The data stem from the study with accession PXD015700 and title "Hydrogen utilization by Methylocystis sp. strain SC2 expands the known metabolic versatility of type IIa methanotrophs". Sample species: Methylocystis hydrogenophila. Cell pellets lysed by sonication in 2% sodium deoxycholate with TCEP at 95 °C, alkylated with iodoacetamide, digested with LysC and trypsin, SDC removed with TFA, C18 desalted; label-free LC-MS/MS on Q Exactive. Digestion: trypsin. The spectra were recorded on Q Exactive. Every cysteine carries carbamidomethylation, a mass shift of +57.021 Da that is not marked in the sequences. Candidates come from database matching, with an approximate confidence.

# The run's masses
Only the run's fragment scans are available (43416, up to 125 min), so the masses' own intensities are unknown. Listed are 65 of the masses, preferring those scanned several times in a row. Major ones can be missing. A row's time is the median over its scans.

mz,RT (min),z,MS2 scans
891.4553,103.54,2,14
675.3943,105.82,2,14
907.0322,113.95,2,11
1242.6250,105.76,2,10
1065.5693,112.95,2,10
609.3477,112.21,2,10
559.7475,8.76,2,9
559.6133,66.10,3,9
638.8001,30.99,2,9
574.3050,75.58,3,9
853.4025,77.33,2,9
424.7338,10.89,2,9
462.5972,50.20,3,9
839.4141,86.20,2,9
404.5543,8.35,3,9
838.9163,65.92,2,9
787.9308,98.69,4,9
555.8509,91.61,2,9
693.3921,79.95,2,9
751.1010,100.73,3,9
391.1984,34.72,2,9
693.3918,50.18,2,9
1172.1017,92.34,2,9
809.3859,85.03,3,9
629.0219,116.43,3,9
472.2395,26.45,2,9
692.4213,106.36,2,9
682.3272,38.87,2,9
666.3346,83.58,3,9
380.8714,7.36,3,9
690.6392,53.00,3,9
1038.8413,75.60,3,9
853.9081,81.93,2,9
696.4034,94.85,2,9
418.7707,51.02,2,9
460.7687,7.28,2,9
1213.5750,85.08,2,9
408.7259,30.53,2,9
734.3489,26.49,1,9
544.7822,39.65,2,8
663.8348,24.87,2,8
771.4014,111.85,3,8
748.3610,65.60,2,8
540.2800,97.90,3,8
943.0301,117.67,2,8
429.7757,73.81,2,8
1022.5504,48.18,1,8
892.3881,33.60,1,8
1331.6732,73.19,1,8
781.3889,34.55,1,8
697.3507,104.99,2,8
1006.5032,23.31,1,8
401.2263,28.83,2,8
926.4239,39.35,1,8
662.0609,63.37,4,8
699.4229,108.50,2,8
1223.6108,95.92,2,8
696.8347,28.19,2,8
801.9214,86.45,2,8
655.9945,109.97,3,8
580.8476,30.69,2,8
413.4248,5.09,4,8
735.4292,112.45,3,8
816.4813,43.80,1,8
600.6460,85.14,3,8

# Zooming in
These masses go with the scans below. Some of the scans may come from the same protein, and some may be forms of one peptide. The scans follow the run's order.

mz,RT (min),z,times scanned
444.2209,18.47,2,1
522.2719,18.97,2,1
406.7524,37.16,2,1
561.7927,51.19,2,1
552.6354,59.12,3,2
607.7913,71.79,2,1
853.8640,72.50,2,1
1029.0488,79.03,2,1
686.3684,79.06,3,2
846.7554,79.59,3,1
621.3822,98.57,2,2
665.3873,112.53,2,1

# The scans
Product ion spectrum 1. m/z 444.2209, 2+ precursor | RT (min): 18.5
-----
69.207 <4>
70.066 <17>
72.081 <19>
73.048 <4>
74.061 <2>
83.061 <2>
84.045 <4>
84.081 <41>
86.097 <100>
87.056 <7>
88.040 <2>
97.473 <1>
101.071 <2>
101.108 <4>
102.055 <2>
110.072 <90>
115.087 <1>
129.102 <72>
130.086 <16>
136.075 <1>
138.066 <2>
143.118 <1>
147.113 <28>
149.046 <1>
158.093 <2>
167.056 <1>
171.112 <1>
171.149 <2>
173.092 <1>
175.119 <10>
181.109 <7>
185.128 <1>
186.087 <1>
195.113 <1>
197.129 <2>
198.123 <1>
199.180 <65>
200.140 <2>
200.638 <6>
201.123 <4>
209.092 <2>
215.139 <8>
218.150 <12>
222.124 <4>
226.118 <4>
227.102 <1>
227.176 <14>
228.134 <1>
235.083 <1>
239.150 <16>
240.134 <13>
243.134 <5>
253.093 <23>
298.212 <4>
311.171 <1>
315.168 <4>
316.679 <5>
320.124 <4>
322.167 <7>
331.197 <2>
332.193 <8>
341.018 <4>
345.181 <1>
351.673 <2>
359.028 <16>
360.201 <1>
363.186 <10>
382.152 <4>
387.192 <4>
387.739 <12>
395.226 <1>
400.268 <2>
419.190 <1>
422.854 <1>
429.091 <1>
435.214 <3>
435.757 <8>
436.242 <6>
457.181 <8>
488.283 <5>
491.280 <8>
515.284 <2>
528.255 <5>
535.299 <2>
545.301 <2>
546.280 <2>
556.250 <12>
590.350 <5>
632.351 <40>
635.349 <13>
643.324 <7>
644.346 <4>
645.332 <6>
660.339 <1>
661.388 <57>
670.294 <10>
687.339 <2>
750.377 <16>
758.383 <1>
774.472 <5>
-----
Best match: HDFGVNAK
Match confidence: 99%
Annotation: 72.081 is imm(V), 84.081 is imm(K-NH3), 87.056 is imm(N), 88.040 is imm(D), 101.108 is imm(K), 110.072 is imm(H), 129.102 is y1-H2O, 130.086 is y1-NH3, 147.113 is y1, 200.140 is y2-H2O, 201.123 is y2-NH3, 218.150 is y2, 235.083 is b2-H2O, 253.093 is b2, 315.168 is y3-NH3, 320.124 is int(DFG), 332.193 is y3, 382.152 is b3-H2O, 419.190 is int(DFGV), 435.214 is parent-H2O²⁺, 457.181 is b4, 488.283 is y5, 528.255 is a5, 556.250 is b5, 635.349 is y6, 670.294 is b6, 750.377 is y7

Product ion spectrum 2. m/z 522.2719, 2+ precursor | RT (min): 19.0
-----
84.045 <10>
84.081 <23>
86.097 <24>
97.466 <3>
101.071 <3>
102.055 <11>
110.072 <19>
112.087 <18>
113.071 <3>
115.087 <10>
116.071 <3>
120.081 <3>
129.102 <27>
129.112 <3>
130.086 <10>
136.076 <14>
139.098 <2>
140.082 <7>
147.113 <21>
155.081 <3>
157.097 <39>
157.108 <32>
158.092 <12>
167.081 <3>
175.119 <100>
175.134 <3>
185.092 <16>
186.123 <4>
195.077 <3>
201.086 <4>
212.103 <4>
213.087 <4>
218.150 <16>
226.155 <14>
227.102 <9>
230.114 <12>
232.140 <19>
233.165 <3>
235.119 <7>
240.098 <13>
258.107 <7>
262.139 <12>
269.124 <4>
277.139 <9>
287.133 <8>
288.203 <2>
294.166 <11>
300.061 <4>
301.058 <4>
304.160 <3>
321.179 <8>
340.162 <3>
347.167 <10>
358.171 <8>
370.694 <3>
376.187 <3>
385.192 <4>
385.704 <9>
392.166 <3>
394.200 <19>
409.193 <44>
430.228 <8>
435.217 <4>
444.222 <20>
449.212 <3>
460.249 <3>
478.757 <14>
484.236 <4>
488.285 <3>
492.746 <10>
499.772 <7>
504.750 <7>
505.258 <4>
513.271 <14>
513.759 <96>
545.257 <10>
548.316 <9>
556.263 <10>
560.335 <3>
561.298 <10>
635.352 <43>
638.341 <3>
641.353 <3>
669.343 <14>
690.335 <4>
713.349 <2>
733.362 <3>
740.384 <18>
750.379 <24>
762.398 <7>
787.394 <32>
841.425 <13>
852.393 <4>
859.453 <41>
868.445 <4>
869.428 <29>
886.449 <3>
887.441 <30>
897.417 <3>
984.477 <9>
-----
Compared with scan 1, the neutral mass is about 156.10 Da heavier. Recurring here: that scan's y1, y2, y5, y6 and y7. Moved by the same mass: that scan's b2 to 409.193 (b3 here).
Best match: RHDFGVNAK
Match confidence: 99%
Annotation: 84.081 is imm(K-NH3), 110.072 is imm(H), 112.087 is imm(R-NH3), 120.081 is imm(F), 129.102 is y1-H2O, 129.112 is a1, 130.086 is y1-NH3, 147.113 is y1, 218.150 is y2, 277.139 is b2-NH3, 294.166 is b2, 392.166 is b3-NH3, 409.193 is b3, 435.217 is y8-H2O²⁺, 444.222 is y8²⁺, 488.285 is y5, 513.271 is parent-H2O²⁺, 513.759 is parent-NH3²⁺, 556.263 is b4, 635.352 is y6, 733.362 is y7-NH3, 750.379 is y7, 869.428 is y8-H2O, 887.441 is y8

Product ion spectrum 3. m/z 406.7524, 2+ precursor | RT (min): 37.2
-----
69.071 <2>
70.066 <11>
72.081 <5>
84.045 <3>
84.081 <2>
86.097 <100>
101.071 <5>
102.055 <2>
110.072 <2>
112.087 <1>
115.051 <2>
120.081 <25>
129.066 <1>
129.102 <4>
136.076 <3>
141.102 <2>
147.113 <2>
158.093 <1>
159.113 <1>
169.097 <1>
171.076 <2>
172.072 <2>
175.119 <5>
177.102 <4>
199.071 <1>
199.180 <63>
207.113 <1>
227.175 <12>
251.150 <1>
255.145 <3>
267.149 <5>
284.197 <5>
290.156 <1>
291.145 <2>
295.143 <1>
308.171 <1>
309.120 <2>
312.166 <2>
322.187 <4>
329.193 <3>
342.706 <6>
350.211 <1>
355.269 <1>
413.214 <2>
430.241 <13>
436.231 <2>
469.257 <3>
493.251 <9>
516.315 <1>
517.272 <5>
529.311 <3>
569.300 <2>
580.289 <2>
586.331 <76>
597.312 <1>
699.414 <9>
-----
Best match: IIGVTGPR
Match confidence: 99%
Annotation: 70.066 is imm(P), 72.081 is imm(V), 86.097 is imm(L/I), 112.087 is imm(R-NH3), 158.093 is y1-NH3, 175.119 is y1, 199.180 is a2, 207.113 is y4-NH3²⁺, 227.175 is b2, 255.145 is y2-NH3, 284.197 is b3, 312.166 is y3-NH3, 329.193 is y3, 350.211 is y7²⁺, 413.214 is y4-NH3, 430.241 is y4, 529.311 is y5, 569.300 is y6-NH3, 586.331 is y6, 699.414 is y7

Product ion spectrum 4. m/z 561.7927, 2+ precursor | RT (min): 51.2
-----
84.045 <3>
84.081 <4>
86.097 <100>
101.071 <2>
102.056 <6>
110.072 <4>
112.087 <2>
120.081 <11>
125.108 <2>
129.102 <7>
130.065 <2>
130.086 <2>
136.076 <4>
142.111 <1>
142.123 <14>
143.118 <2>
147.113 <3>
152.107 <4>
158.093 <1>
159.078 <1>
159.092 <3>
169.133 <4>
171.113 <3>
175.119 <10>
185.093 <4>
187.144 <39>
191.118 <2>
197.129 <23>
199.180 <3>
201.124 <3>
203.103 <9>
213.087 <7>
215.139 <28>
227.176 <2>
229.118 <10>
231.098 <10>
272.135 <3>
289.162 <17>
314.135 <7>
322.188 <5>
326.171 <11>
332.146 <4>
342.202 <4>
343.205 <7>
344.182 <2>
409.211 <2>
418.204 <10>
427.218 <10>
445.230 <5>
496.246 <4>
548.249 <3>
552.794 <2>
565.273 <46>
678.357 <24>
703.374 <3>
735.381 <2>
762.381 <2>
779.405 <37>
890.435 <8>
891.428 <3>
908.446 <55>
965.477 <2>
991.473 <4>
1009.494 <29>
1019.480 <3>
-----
Best match: ITETIFENR
Match confidence: 99%
Annotation: 84.045 is imm(E-H2O), 86.097 is imm(L/I), 102.056 is imm(E), 112.087 is imm(R-NH3), 120.081 is imm(F), 158.093 is y1-NH3, 175.119 is y1, 187.144 is a2, 197.129 is b2-H2O, 203.103 is int(TE-CO), 213.087 is int(TE-H2O), 215.139 is b2, 231.098 is int(TE), 272.135 is y2-NH3, 289.162 is y2, 314.135 is int(TET-H2O), 326.171 is b3-H2O, 332.146 is int(TET), 344.182 is b3, 418.204 is y3, 427.218 is b4-H2O, 445.230 is b4, 496.246 is y8-H2O²⁺, 548.249 is y4-NH3, 552.794 is parent-H2O²⁺, 565.273 is y4, 678.357 is y5, 762.381 is y6-NH3, 779.405 is y6, 890.435 is y7-H2O, 891.428 is y7-NH3, 908.446 is y7, 1009.494 is y8

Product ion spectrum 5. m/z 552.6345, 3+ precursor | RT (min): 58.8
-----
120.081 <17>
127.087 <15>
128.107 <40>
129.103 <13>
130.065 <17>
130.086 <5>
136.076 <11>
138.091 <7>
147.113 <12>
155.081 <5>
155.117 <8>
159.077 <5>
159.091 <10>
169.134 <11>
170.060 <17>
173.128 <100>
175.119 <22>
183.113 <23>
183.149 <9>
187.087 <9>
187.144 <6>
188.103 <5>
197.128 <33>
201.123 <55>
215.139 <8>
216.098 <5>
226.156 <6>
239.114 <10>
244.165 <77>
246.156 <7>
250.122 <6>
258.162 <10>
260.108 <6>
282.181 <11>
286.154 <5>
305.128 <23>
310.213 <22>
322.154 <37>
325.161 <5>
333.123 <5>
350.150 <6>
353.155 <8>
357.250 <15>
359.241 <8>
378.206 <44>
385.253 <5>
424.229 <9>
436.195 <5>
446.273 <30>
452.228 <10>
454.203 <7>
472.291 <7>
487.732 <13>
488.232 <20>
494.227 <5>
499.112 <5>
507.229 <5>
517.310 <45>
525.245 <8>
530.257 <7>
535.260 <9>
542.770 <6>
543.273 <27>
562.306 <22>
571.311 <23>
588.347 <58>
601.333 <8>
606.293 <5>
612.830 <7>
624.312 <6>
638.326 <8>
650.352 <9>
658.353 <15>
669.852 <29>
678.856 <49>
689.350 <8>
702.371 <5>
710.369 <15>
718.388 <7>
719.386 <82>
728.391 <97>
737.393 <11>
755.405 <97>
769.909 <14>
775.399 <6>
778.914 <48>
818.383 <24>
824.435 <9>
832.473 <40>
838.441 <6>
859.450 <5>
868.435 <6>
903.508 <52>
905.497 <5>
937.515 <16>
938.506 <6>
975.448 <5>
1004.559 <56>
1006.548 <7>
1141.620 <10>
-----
Best match: VTVGGTHTALMAASLAR
Match confidence: 99%
Annotation: 159.077 is int(GT), 173.128 is a2, 175.119 is y1, 183.113 is b2-H2O, 201.123 is b2, 216.098 is int(GGT), 239.114 is int(TH), 246.156 is y2, 282.181 is b3-H2O, 353.155 is int(GGTH), 359.241 is y3, 446.273 is y4, 517.310 is y5, 562.306 is y11-H2O²⁺, 571.311 is y11²⁺, 588.347 is y6, 612.830 is y12-H2O²⁺, 650.352 is y13²⁺, 669.852 is y14-H2O²⁺, 678.856 is y14²⁺, 719.386 is y7, 728.391 is y15²⁺, 769.909 is y16-H2O²⁺, 778.914 is y16²⁺, 824.435 is b9, 832.473 is y8, 903.508 is y9, 937.515 is b10, 1004.559 is y10, 1141.620 is y11
Looks chimeric with: WYPGESLPR (2+, m/z 552.78): 350.150 is b2, 385.253 is y3, 472.291 is y4, 601.333 is y5, 658.353 is y6, 755.405 is y7

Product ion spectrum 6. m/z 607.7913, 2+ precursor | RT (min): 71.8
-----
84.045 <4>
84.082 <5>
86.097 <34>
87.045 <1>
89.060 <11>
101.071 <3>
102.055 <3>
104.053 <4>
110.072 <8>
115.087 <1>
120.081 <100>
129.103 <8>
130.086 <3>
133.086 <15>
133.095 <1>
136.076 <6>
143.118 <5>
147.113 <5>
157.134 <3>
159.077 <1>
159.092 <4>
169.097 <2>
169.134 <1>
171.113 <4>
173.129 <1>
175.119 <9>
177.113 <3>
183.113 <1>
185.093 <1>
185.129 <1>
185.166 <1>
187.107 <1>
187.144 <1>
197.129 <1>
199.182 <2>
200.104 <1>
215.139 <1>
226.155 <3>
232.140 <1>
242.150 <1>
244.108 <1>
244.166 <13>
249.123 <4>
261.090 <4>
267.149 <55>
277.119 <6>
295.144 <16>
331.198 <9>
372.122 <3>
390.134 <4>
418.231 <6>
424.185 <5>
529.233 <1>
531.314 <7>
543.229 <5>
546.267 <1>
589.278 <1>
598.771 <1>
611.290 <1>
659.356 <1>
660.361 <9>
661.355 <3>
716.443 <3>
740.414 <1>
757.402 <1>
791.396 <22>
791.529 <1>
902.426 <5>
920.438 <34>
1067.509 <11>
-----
Best match: FFEMELSSPK
Match confidence: 99%
Annotation: 84.045 is imm(E-H2O), 84.082 is imm(K-NH3), 86.097 is imm(L/I), 102.055 is imm(E), 104.053 is imm(M), 120.081 is imm(F), 129.103 is y1-H2O, 130.086 is y1-NH3, 147.113 is y1, 185.093 is int(SP), 226.155 is y2-H2O, 244.166 is y2, 249.123 is int(FE-CO), 261.090 is int(EM), 267.149 is a2, 277.119 is int(FE), 295.144 is b2, 331.198 is y3, 372.122 is int(EME-H2O), 390.134 is int(EME), 418.231 is y4, 424.185 is b3, 531.314 is y5, 660.361 is y6, 791.396 is y7, 902.426 is y8-H2O, 920.438 is y8, 1067.509 is y9

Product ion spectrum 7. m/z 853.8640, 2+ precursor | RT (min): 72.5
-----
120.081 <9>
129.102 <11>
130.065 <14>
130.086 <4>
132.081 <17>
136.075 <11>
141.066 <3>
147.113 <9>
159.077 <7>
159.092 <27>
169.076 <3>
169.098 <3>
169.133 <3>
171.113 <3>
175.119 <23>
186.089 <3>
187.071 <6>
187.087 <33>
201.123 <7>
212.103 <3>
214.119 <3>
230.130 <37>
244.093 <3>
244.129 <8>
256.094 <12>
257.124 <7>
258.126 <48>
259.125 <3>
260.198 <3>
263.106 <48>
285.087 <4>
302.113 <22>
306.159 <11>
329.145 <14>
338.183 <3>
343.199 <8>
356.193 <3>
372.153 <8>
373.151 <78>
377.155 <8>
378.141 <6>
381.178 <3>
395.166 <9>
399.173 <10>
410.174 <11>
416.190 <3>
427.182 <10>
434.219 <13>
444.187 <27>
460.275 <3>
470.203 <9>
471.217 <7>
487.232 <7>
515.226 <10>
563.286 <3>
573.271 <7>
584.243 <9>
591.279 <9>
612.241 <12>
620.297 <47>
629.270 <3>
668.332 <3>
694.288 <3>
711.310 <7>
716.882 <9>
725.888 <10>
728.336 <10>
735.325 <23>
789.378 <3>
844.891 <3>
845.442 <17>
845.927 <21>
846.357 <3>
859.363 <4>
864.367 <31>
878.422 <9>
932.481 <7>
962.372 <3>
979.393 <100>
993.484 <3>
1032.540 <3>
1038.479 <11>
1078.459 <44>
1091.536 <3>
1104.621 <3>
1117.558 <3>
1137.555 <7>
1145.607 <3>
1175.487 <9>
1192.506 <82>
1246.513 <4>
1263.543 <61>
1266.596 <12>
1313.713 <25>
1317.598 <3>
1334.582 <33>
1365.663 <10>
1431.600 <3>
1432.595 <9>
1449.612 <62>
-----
Best match: no reliable match

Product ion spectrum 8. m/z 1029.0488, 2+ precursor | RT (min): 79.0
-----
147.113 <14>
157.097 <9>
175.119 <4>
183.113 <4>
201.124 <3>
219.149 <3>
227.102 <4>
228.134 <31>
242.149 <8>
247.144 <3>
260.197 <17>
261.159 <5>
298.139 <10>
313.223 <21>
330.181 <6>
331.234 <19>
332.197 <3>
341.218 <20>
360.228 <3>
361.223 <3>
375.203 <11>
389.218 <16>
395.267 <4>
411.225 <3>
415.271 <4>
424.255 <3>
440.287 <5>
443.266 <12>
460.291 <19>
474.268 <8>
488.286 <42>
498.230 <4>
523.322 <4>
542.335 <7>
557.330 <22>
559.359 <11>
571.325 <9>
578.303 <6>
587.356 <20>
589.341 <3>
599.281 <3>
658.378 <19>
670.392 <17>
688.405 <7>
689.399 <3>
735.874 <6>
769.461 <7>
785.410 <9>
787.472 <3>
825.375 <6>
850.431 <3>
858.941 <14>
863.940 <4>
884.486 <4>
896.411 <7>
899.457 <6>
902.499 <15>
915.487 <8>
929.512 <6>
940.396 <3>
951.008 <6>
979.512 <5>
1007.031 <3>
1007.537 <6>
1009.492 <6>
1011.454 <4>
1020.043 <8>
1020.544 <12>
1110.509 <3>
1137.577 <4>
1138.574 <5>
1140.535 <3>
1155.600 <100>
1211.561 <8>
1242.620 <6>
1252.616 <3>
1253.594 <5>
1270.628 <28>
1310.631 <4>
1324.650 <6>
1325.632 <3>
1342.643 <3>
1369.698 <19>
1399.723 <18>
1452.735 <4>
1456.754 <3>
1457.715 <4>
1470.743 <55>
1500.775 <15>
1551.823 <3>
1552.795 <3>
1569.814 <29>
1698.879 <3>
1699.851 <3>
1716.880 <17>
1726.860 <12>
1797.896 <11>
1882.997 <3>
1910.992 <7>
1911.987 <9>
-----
Best match: VGALFVTVDPERDTPEALK
Match confidence: 99%
Annotation: 147.113 is y1, 157.097 is b2, 183.113 is int(VT-H2O), 201.124 is int(VT), 219.149 is int(FV-CO), 227.102 is int(PE), 228.134 is b3, 242.149 is int(GAL), 247.144 is int(FV), 260.197 is y2, 261.159 is int(LF), 298.139 is int(PEA), 313.223 is y3-H2O, 331.234 is y3, 332.197 is int(ALF), 341.218 is b4, 360.228 is int(LFV), 389.218 is int(GALF), 411.225 is int(PEAL), 460.291 is a5, 488.286 is b5, 498.230 is int(DPER), 557.330 is y5, 559.359 is a6, 578.303 is y10²⁺, 587.356 is b6, 599.281 is int(PERDT), 658.378 is y6, 670.392 is b7-H2O, 688.405 is b7, 735.874 is y13²⁺, 769.461 is b8-H2O, 785.410 is y14²⁺, 787.472 is b8, 850.431 is y15-NH3²⁺, 858.941 is y15²⁺, 863.940 is b16²⁺, 884.486 is b9-H2O, 899.457 is b17²⁺, 902.499 is b9, 915.487 is y16²⁺, 929.512 is y8, 951.008 is y17²⁺, 979.512 is y18²⁺, 1020.043 is parent-H2O²⁺, 1020.544 is parent-NH3²⁺, 1138.574 is y10-NH3, 1155.600 is y10, 1252.616 is y11-H2O, 1253.594 is y11-NH3, 1270.628 is y11, 1369.698 is y12, 1399.723 is b13, 1452.735 is y13-H2O, 1470.743 is y13, 1500.775 is b14, 1552.795 is y14-NH3, 1569.814 is y14, 1698.879 is y15-H2O, 1699.851 is y15-NH3, 1716.880 is y15, 1726.860 is b16, 1797.896 is b17, 1882.997 is y17-H2O, 1910.992 is b18, 1911.987 is b18 M+1

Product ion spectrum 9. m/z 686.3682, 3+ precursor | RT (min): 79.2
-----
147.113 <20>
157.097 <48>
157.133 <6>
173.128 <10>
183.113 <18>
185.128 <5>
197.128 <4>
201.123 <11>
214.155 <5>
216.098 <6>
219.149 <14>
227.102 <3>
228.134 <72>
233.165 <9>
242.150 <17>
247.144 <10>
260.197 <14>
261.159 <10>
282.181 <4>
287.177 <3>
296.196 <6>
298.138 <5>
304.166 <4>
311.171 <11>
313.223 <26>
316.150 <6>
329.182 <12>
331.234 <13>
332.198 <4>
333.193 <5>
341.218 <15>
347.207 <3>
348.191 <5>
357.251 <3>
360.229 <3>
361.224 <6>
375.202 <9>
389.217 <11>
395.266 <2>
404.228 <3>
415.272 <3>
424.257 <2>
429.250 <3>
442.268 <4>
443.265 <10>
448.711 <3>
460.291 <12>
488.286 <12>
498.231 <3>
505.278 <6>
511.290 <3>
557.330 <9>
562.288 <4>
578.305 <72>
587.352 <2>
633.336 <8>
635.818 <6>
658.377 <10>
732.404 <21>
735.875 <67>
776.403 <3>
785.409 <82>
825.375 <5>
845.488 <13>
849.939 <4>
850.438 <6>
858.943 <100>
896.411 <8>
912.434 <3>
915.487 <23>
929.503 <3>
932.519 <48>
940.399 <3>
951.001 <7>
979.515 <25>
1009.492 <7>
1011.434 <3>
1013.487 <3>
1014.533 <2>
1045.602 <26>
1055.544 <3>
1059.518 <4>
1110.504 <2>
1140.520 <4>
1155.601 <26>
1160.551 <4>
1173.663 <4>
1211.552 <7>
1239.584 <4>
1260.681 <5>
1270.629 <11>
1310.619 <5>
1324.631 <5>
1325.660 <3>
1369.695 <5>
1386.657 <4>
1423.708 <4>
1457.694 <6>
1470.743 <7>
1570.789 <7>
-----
The same neutral mass as scan 8, at another charge and at about the same time. Shared peaks include scan 8's y12, y13, y13²⁺, y14²⁺, y15²⁺, y16²⁺, y17²⁺ and y18²⁺.
Best match: VGALFVTVDPERDTPEALK
Match confidence: 99%
Annotation: 147.113 is y1, 157.097 is b2, 157.133 is int(AL-CO), 173.128 is int(VT-CO), 183.113 is int(VT-H2O), 185.128 is int(AL), 201.123 is int(VT), 219.149 is int(FV-CO), 227.102 is int(PE), 228.134 is b3, 233.165 is int(LF-CO), 242.150 is int(GAL), 247.144 is int(FV), 260.197 is y2, 261.159 is int(LF), 298.138 is int(PEA), 313.223 is y3-H2O, 316.150 is int(TVD), 331.234 is y3, 332.198 is int(ALF), 341.218 is b4, 348.191 is int(FVT), 360.229 is int(LFV), 389.217 is int(GALF), 442.268 is y4-H2O, 460.291 is a5, 488.286 is b5, 498.231 is int(DPER), 557.330 is y5, 578.305 is y10²⁺, 587.352 is b6, 635.818 is y11²⁺, 658.377 is y6, 735.875 is y13²⁺, 776.403 is y14-H2O²⁺, 785.409 is y14²⁺, 849.939 is y15-H2O²⁺, 850.438 is y15-NH3²⁺, 858.943 is y15²⁺, 915.487 is y16²⁺, 929.503 is y8, 951.001 is y17²⁺, 979.515 is y18²⁺, 1155.601 is y10, 1270.629 is y11, 1369.695 is y12, 1470.743 is y13

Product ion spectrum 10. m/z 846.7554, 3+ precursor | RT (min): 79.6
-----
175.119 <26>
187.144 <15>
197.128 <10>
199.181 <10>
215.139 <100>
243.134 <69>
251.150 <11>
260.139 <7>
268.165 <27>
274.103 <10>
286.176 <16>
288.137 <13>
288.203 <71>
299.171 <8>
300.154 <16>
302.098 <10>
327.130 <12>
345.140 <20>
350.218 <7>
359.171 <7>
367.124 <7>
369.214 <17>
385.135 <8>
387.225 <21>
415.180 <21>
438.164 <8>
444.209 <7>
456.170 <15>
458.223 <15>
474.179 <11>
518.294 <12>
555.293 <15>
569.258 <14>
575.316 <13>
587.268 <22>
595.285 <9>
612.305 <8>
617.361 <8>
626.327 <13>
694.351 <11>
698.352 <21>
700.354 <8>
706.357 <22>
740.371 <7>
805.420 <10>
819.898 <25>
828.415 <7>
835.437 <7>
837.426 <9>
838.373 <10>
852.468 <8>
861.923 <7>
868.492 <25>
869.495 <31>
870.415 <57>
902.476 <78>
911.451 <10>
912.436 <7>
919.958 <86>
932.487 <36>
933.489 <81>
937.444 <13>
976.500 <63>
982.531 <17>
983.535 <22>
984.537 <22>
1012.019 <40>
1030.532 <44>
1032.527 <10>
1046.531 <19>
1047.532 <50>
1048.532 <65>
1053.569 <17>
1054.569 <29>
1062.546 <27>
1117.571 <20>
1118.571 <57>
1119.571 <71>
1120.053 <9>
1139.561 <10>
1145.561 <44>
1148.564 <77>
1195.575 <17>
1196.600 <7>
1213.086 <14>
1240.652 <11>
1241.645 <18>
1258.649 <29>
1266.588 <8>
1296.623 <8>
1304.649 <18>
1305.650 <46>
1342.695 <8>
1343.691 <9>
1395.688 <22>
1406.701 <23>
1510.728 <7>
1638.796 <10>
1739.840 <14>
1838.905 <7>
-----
Best match: LEGDTAIVTGADHLDGAPVMATDLR
Match confidence: 99%
Annotation: 175.119 is y1, 197.128 is int(PV), 215.139 is a2, 243.134 is b2, 251.150 is int(HL), 268.165 is int(APV), 274.103 is int(GDT), 288.203 is y2, 300.154 is b3, 302.098 is int(EGD), 345.140 is int(GDTA), 415.180 is b4, 569.258 is b6-H2O, 575.316 is y5, 587.268 is b6, 698.352 is y13²⁺, 700.354 is b7, 706.357 is y6, 805.420 is y7, 819.898 is y16²⁺, 870.415 is y17²⁺, 902.476 is y8, 911.451 is y18-NH3²⁺, 919.958 is y18²⁺, 976.500 is y19²⁺, 1012.019 is y20²⁺, 1030.532 is y10, 1062.546 is y21²⁺, 1120.053 is y22²⁺, 1139.561 is y23-H2O²⁺, 1145.561 is y11, 1148.564 is y23²⁺, 1213.086 is y24²⁺, 1258.649 is y12, 1395.688 is y13, 1510.728 is y14, 1638.796 is y16, 1739.840 is y17, 1838.905 is y18
Looks chimeric with: ATLTWANPAM(+15.99)VTLER (2+, m/z 845.43): 286.176 is b3, 387.225 is b4, 518.294 is y4, 617.361 is y5, 835.437 is y7, 932.487 is y8, 1046.531 is y9, 1117.571 is y10

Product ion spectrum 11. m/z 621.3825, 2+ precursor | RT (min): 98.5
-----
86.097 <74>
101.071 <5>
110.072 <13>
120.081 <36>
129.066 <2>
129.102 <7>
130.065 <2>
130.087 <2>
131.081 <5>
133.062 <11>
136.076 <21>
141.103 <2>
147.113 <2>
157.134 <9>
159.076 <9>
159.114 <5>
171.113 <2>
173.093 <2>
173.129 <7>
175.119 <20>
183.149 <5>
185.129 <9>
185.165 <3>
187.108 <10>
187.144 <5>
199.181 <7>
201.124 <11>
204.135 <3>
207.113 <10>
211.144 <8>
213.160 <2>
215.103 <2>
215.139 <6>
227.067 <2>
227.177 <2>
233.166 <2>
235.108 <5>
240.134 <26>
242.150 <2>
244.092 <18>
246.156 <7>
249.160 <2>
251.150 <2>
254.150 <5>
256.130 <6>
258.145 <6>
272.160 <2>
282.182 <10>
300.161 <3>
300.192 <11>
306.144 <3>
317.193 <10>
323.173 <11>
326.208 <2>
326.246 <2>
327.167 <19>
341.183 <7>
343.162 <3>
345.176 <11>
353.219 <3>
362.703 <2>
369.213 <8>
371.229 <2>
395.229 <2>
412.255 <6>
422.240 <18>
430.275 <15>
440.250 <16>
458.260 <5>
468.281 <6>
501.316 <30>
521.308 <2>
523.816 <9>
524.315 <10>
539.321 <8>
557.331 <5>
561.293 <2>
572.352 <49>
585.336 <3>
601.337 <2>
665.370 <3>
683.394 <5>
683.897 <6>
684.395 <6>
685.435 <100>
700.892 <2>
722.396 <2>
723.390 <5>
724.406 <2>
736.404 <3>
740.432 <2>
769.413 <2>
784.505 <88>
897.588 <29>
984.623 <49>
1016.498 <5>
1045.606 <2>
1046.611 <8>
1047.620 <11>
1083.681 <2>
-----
Best match: ASVSLVIAALAAR
Match confidence: 99%
Annotation: 86.097 is imm(L/I), 131.081 is a2, 157.134 is int(IA-CO), 159.076 is b2, 159.114 is int(SV-CO), 173.129 is int(SL-CO), 175.119 is y1, 185.129 is int(IA), 185.165 is int(LV-CO), 187.108 is int(SV), 201.124 is int(SL), 213.160 is int(LV), 240.134 is b3-H2O, 246.156 is y2, 258.145 is b3, 282.182 is int(VSL-H2O), 300.192 is int(VSL), 317.193 is y3, 326.246 is int(LVI), 327.167 is b4-H2O, 345.176 is b4, 430.275 is y4, 440.250 is b5-H2O, 458.260 is b5, 501.316 is y5, 539.321 is b6-H2O, 557.331 is b6, 572.352 is y6, 685.435 is y7, 784.505 is y8, 897.588 is y9, 984.623 is y10, 1083.681 is y11

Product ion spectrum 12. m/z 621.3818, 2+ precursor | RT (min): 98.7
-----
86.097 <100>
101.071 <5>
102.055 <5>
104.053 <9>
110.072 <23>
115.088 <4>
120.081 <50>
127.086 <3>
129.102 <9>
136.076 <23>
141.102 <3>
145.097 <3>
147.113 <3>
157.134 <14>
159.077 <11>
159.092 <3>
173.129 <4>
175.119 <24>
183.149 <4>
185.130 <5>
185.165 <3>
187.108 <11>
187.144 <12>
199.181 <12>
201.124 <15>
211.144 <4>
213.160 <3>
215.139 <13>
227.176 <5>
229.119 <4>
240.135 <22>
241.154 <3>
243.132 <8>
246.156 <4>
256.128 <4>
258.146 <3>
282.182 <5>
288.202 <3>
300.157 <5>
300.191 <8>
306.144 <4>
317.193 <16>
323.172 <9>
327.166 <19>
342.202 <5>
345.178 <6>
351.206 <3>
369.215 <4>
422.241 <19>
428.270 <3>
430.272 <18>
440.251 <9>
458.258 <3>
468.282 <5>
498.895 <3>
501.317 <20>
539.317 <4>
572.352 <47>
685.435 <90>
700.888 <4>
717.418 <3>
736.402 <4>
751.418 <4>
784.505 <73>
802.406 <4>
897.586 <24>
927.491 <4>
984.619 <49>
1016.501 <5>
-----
Same precursor as scan 11 and at about the same time. Shared peaks include scan 11's y3, y4, y5, y6, y7, y8, y9 and y10.
Best match: ASVSLVIAALAAR
Match confidence: 99%
Annotation: 86.097 is imm(L/I), 157.134 is int(IA-CO), 159.077 is b2, 173.129 is int(SL-CO), 175.119 is y1, 185.130 is int(IA), 185.165 is int(LV-CO), 187.108 is int(SV), 201.124 is int(SL), 213.160 is int(LV), 240.135 is b3-H2O, 246.156 is y2, 258.146 is b3, 282.182 is int(VSL-H2O), 300.191 is int(VSL), 317.193 is y3, 327.166 is b4-H2O, 345.178 is b4, 430.272 is y4, 440.251 is b5-H2O, 458.258 is b5, 501.317 is y5, 539.317 is b6-H2O, 572.352 is y6, 685.435 is y7, 784.505 is y8, 897.586 is y9, 984.619 is y10

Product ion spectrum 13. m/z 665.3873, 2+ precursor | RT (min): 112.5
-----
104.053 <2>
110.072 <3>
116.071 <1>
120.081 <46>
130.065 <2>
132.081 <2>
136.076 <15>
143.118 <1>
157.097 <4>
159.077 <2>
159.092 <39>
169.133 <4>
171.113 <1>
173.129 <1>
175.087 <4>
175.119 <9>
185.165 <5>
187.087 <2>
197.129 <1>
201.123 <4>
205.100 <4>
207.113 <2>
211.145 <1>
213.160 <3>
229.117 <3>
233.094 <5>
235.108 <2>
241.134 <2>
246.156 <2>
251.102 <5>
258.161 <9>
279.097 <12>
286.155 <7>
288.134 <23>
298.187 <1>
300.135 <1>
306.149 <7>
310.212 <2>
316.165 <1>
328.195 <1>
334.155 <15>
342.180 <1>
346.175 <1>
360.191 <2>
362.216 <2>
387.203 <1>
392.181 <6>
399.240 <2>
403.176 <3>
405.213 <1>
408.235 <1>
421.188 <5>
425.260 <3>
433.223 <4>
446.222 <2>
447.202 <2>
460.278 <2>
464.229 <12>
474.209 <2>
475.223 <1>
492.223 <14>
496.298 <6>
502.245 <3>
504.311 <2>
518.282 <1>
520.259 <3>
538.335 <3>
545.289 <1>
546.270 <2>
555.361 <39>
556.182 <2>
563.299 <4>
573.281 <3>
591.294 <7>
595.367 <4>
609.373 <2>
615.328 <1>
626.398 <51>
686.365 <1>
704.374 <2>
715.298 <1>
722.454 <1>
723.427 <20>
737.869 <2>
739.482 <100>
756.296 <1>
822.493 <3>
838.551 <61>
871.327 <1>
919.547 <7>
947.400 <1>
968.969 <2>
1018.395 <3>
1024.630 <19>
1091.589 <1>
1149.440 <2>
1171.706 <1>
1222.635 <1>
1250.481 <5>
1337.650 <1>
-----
Best match: ASFWVLAPLVAR
Match confidence: 99%
Annotation: 120.081 is imm(F), 143.118 is int(VA-CO), 159.077 is b2, 159.092 is imm(W), 171.113 is int(VA), 175.119 is y1, 185.165 is int(VL-CO), 207.113 is int(SF-CO), 211.145 is int(PL), 213.160 is int(VL), 235.108 is int(SF), 246.156 is y2, 258.161 is int(WV-CO), 286.155 is int(WV), 288.134 is b3-H2O, 310.212 is int(PLV), 328.195 is y3-NH3, 334.155 is int(FW), 399.240 is int(WVL), 403.176 is int(SFW-H2O), 421.188 is int(SFW), 433.223 is int(FWV), 464.229 is a4, 474.209 is b4-H2O, 492.223 is b4, 504.311 is y9-NH3²⁺, 520.259 is int(SFWV), 538.335 is y5-NH3, 555.361 is y5, 563.299 is a5, 573.281 is b5-H2O, 591.294 is b5, 609.373 is y6-NH3, 626.398 is y6, 686.365 is b6-H2O, 704.374 is b6, 722.454 is y7-NH3, 739.482 is y7, 838.551 is y8, 1024.630 is y9, 1171.706 is y10
Looks chimeric with: YDLVTMFDSLHDMGDPVGAVAHIR (4+, m/z 665.57): 279.097 is b2, 392.181 is b3, 425.260 is y3, 496.298 is y4, 595.367 is y5, 723.427 is y7, 822.493 is y8, 919.547 is y9, 1091.589 is y11, 1222.635 is y12

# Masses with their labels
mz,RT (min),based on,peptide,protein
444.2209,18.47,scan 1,HDFGVNAK,DUF1499 domain-containing protein (A0ABX6ECA0)
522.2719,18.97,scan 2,RHDFGVNAK,DUF1499 domain-containing protein (A0ABX6ECA0)
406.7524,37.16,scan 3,IIGVTGPR,SCO family protein (A0A3G8M3G1)
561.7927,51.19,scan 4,ITETIFENR,murA
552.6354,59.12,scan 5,VTVGGTHTALMAASLAR,murA
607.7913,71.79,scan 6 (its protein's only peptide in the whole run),FFEMELSSPK,Uncharacterized protein (A0A3G8M0W8) (rests on one peptide)
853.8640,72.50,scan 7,unknown,-
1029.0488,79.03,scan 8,VGALFVTVDPERDTPEALK,SCO family protein (A0A3G8M3G1)
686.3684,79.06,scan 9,VGALFVTVDPERDTPEALK,SCO family protein (A0A3G8M3G1)
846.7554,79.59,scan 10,LEGDTAIVTGADHLDGAPVMATDLR,murA
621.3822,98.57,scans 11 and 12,ASVSLVIAALAAR,murA
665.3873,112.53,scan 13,ASFWVLAPLVAR,murA

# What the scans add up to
- Scans 1 and 2: 2 peptides of DUF1499 domain-containing protein (F7D13_00225, A0ABX6ECA0, Methylocystis rosea). These scans cover residues 234-242 of its 258 residues.
- Scans 3, 8 and 9: 2 peptides of SCO family protein (EHO51_02345, A0A3G8M3G1, Methylocystis rosea). These scans cover residues 118-136 and 146-153 of its 215 residues.
- Scans 4, 5, 10, 11, 12 and 13: 5 peptides of UDP-N-acetylglucosamine 1-carboxyvinyltransferase (murA, A0ABX6EJA8, Methylocystis rosea). These scans cover residues 103-114, 172-188, 334-342 and 358-395 of its 431 residues.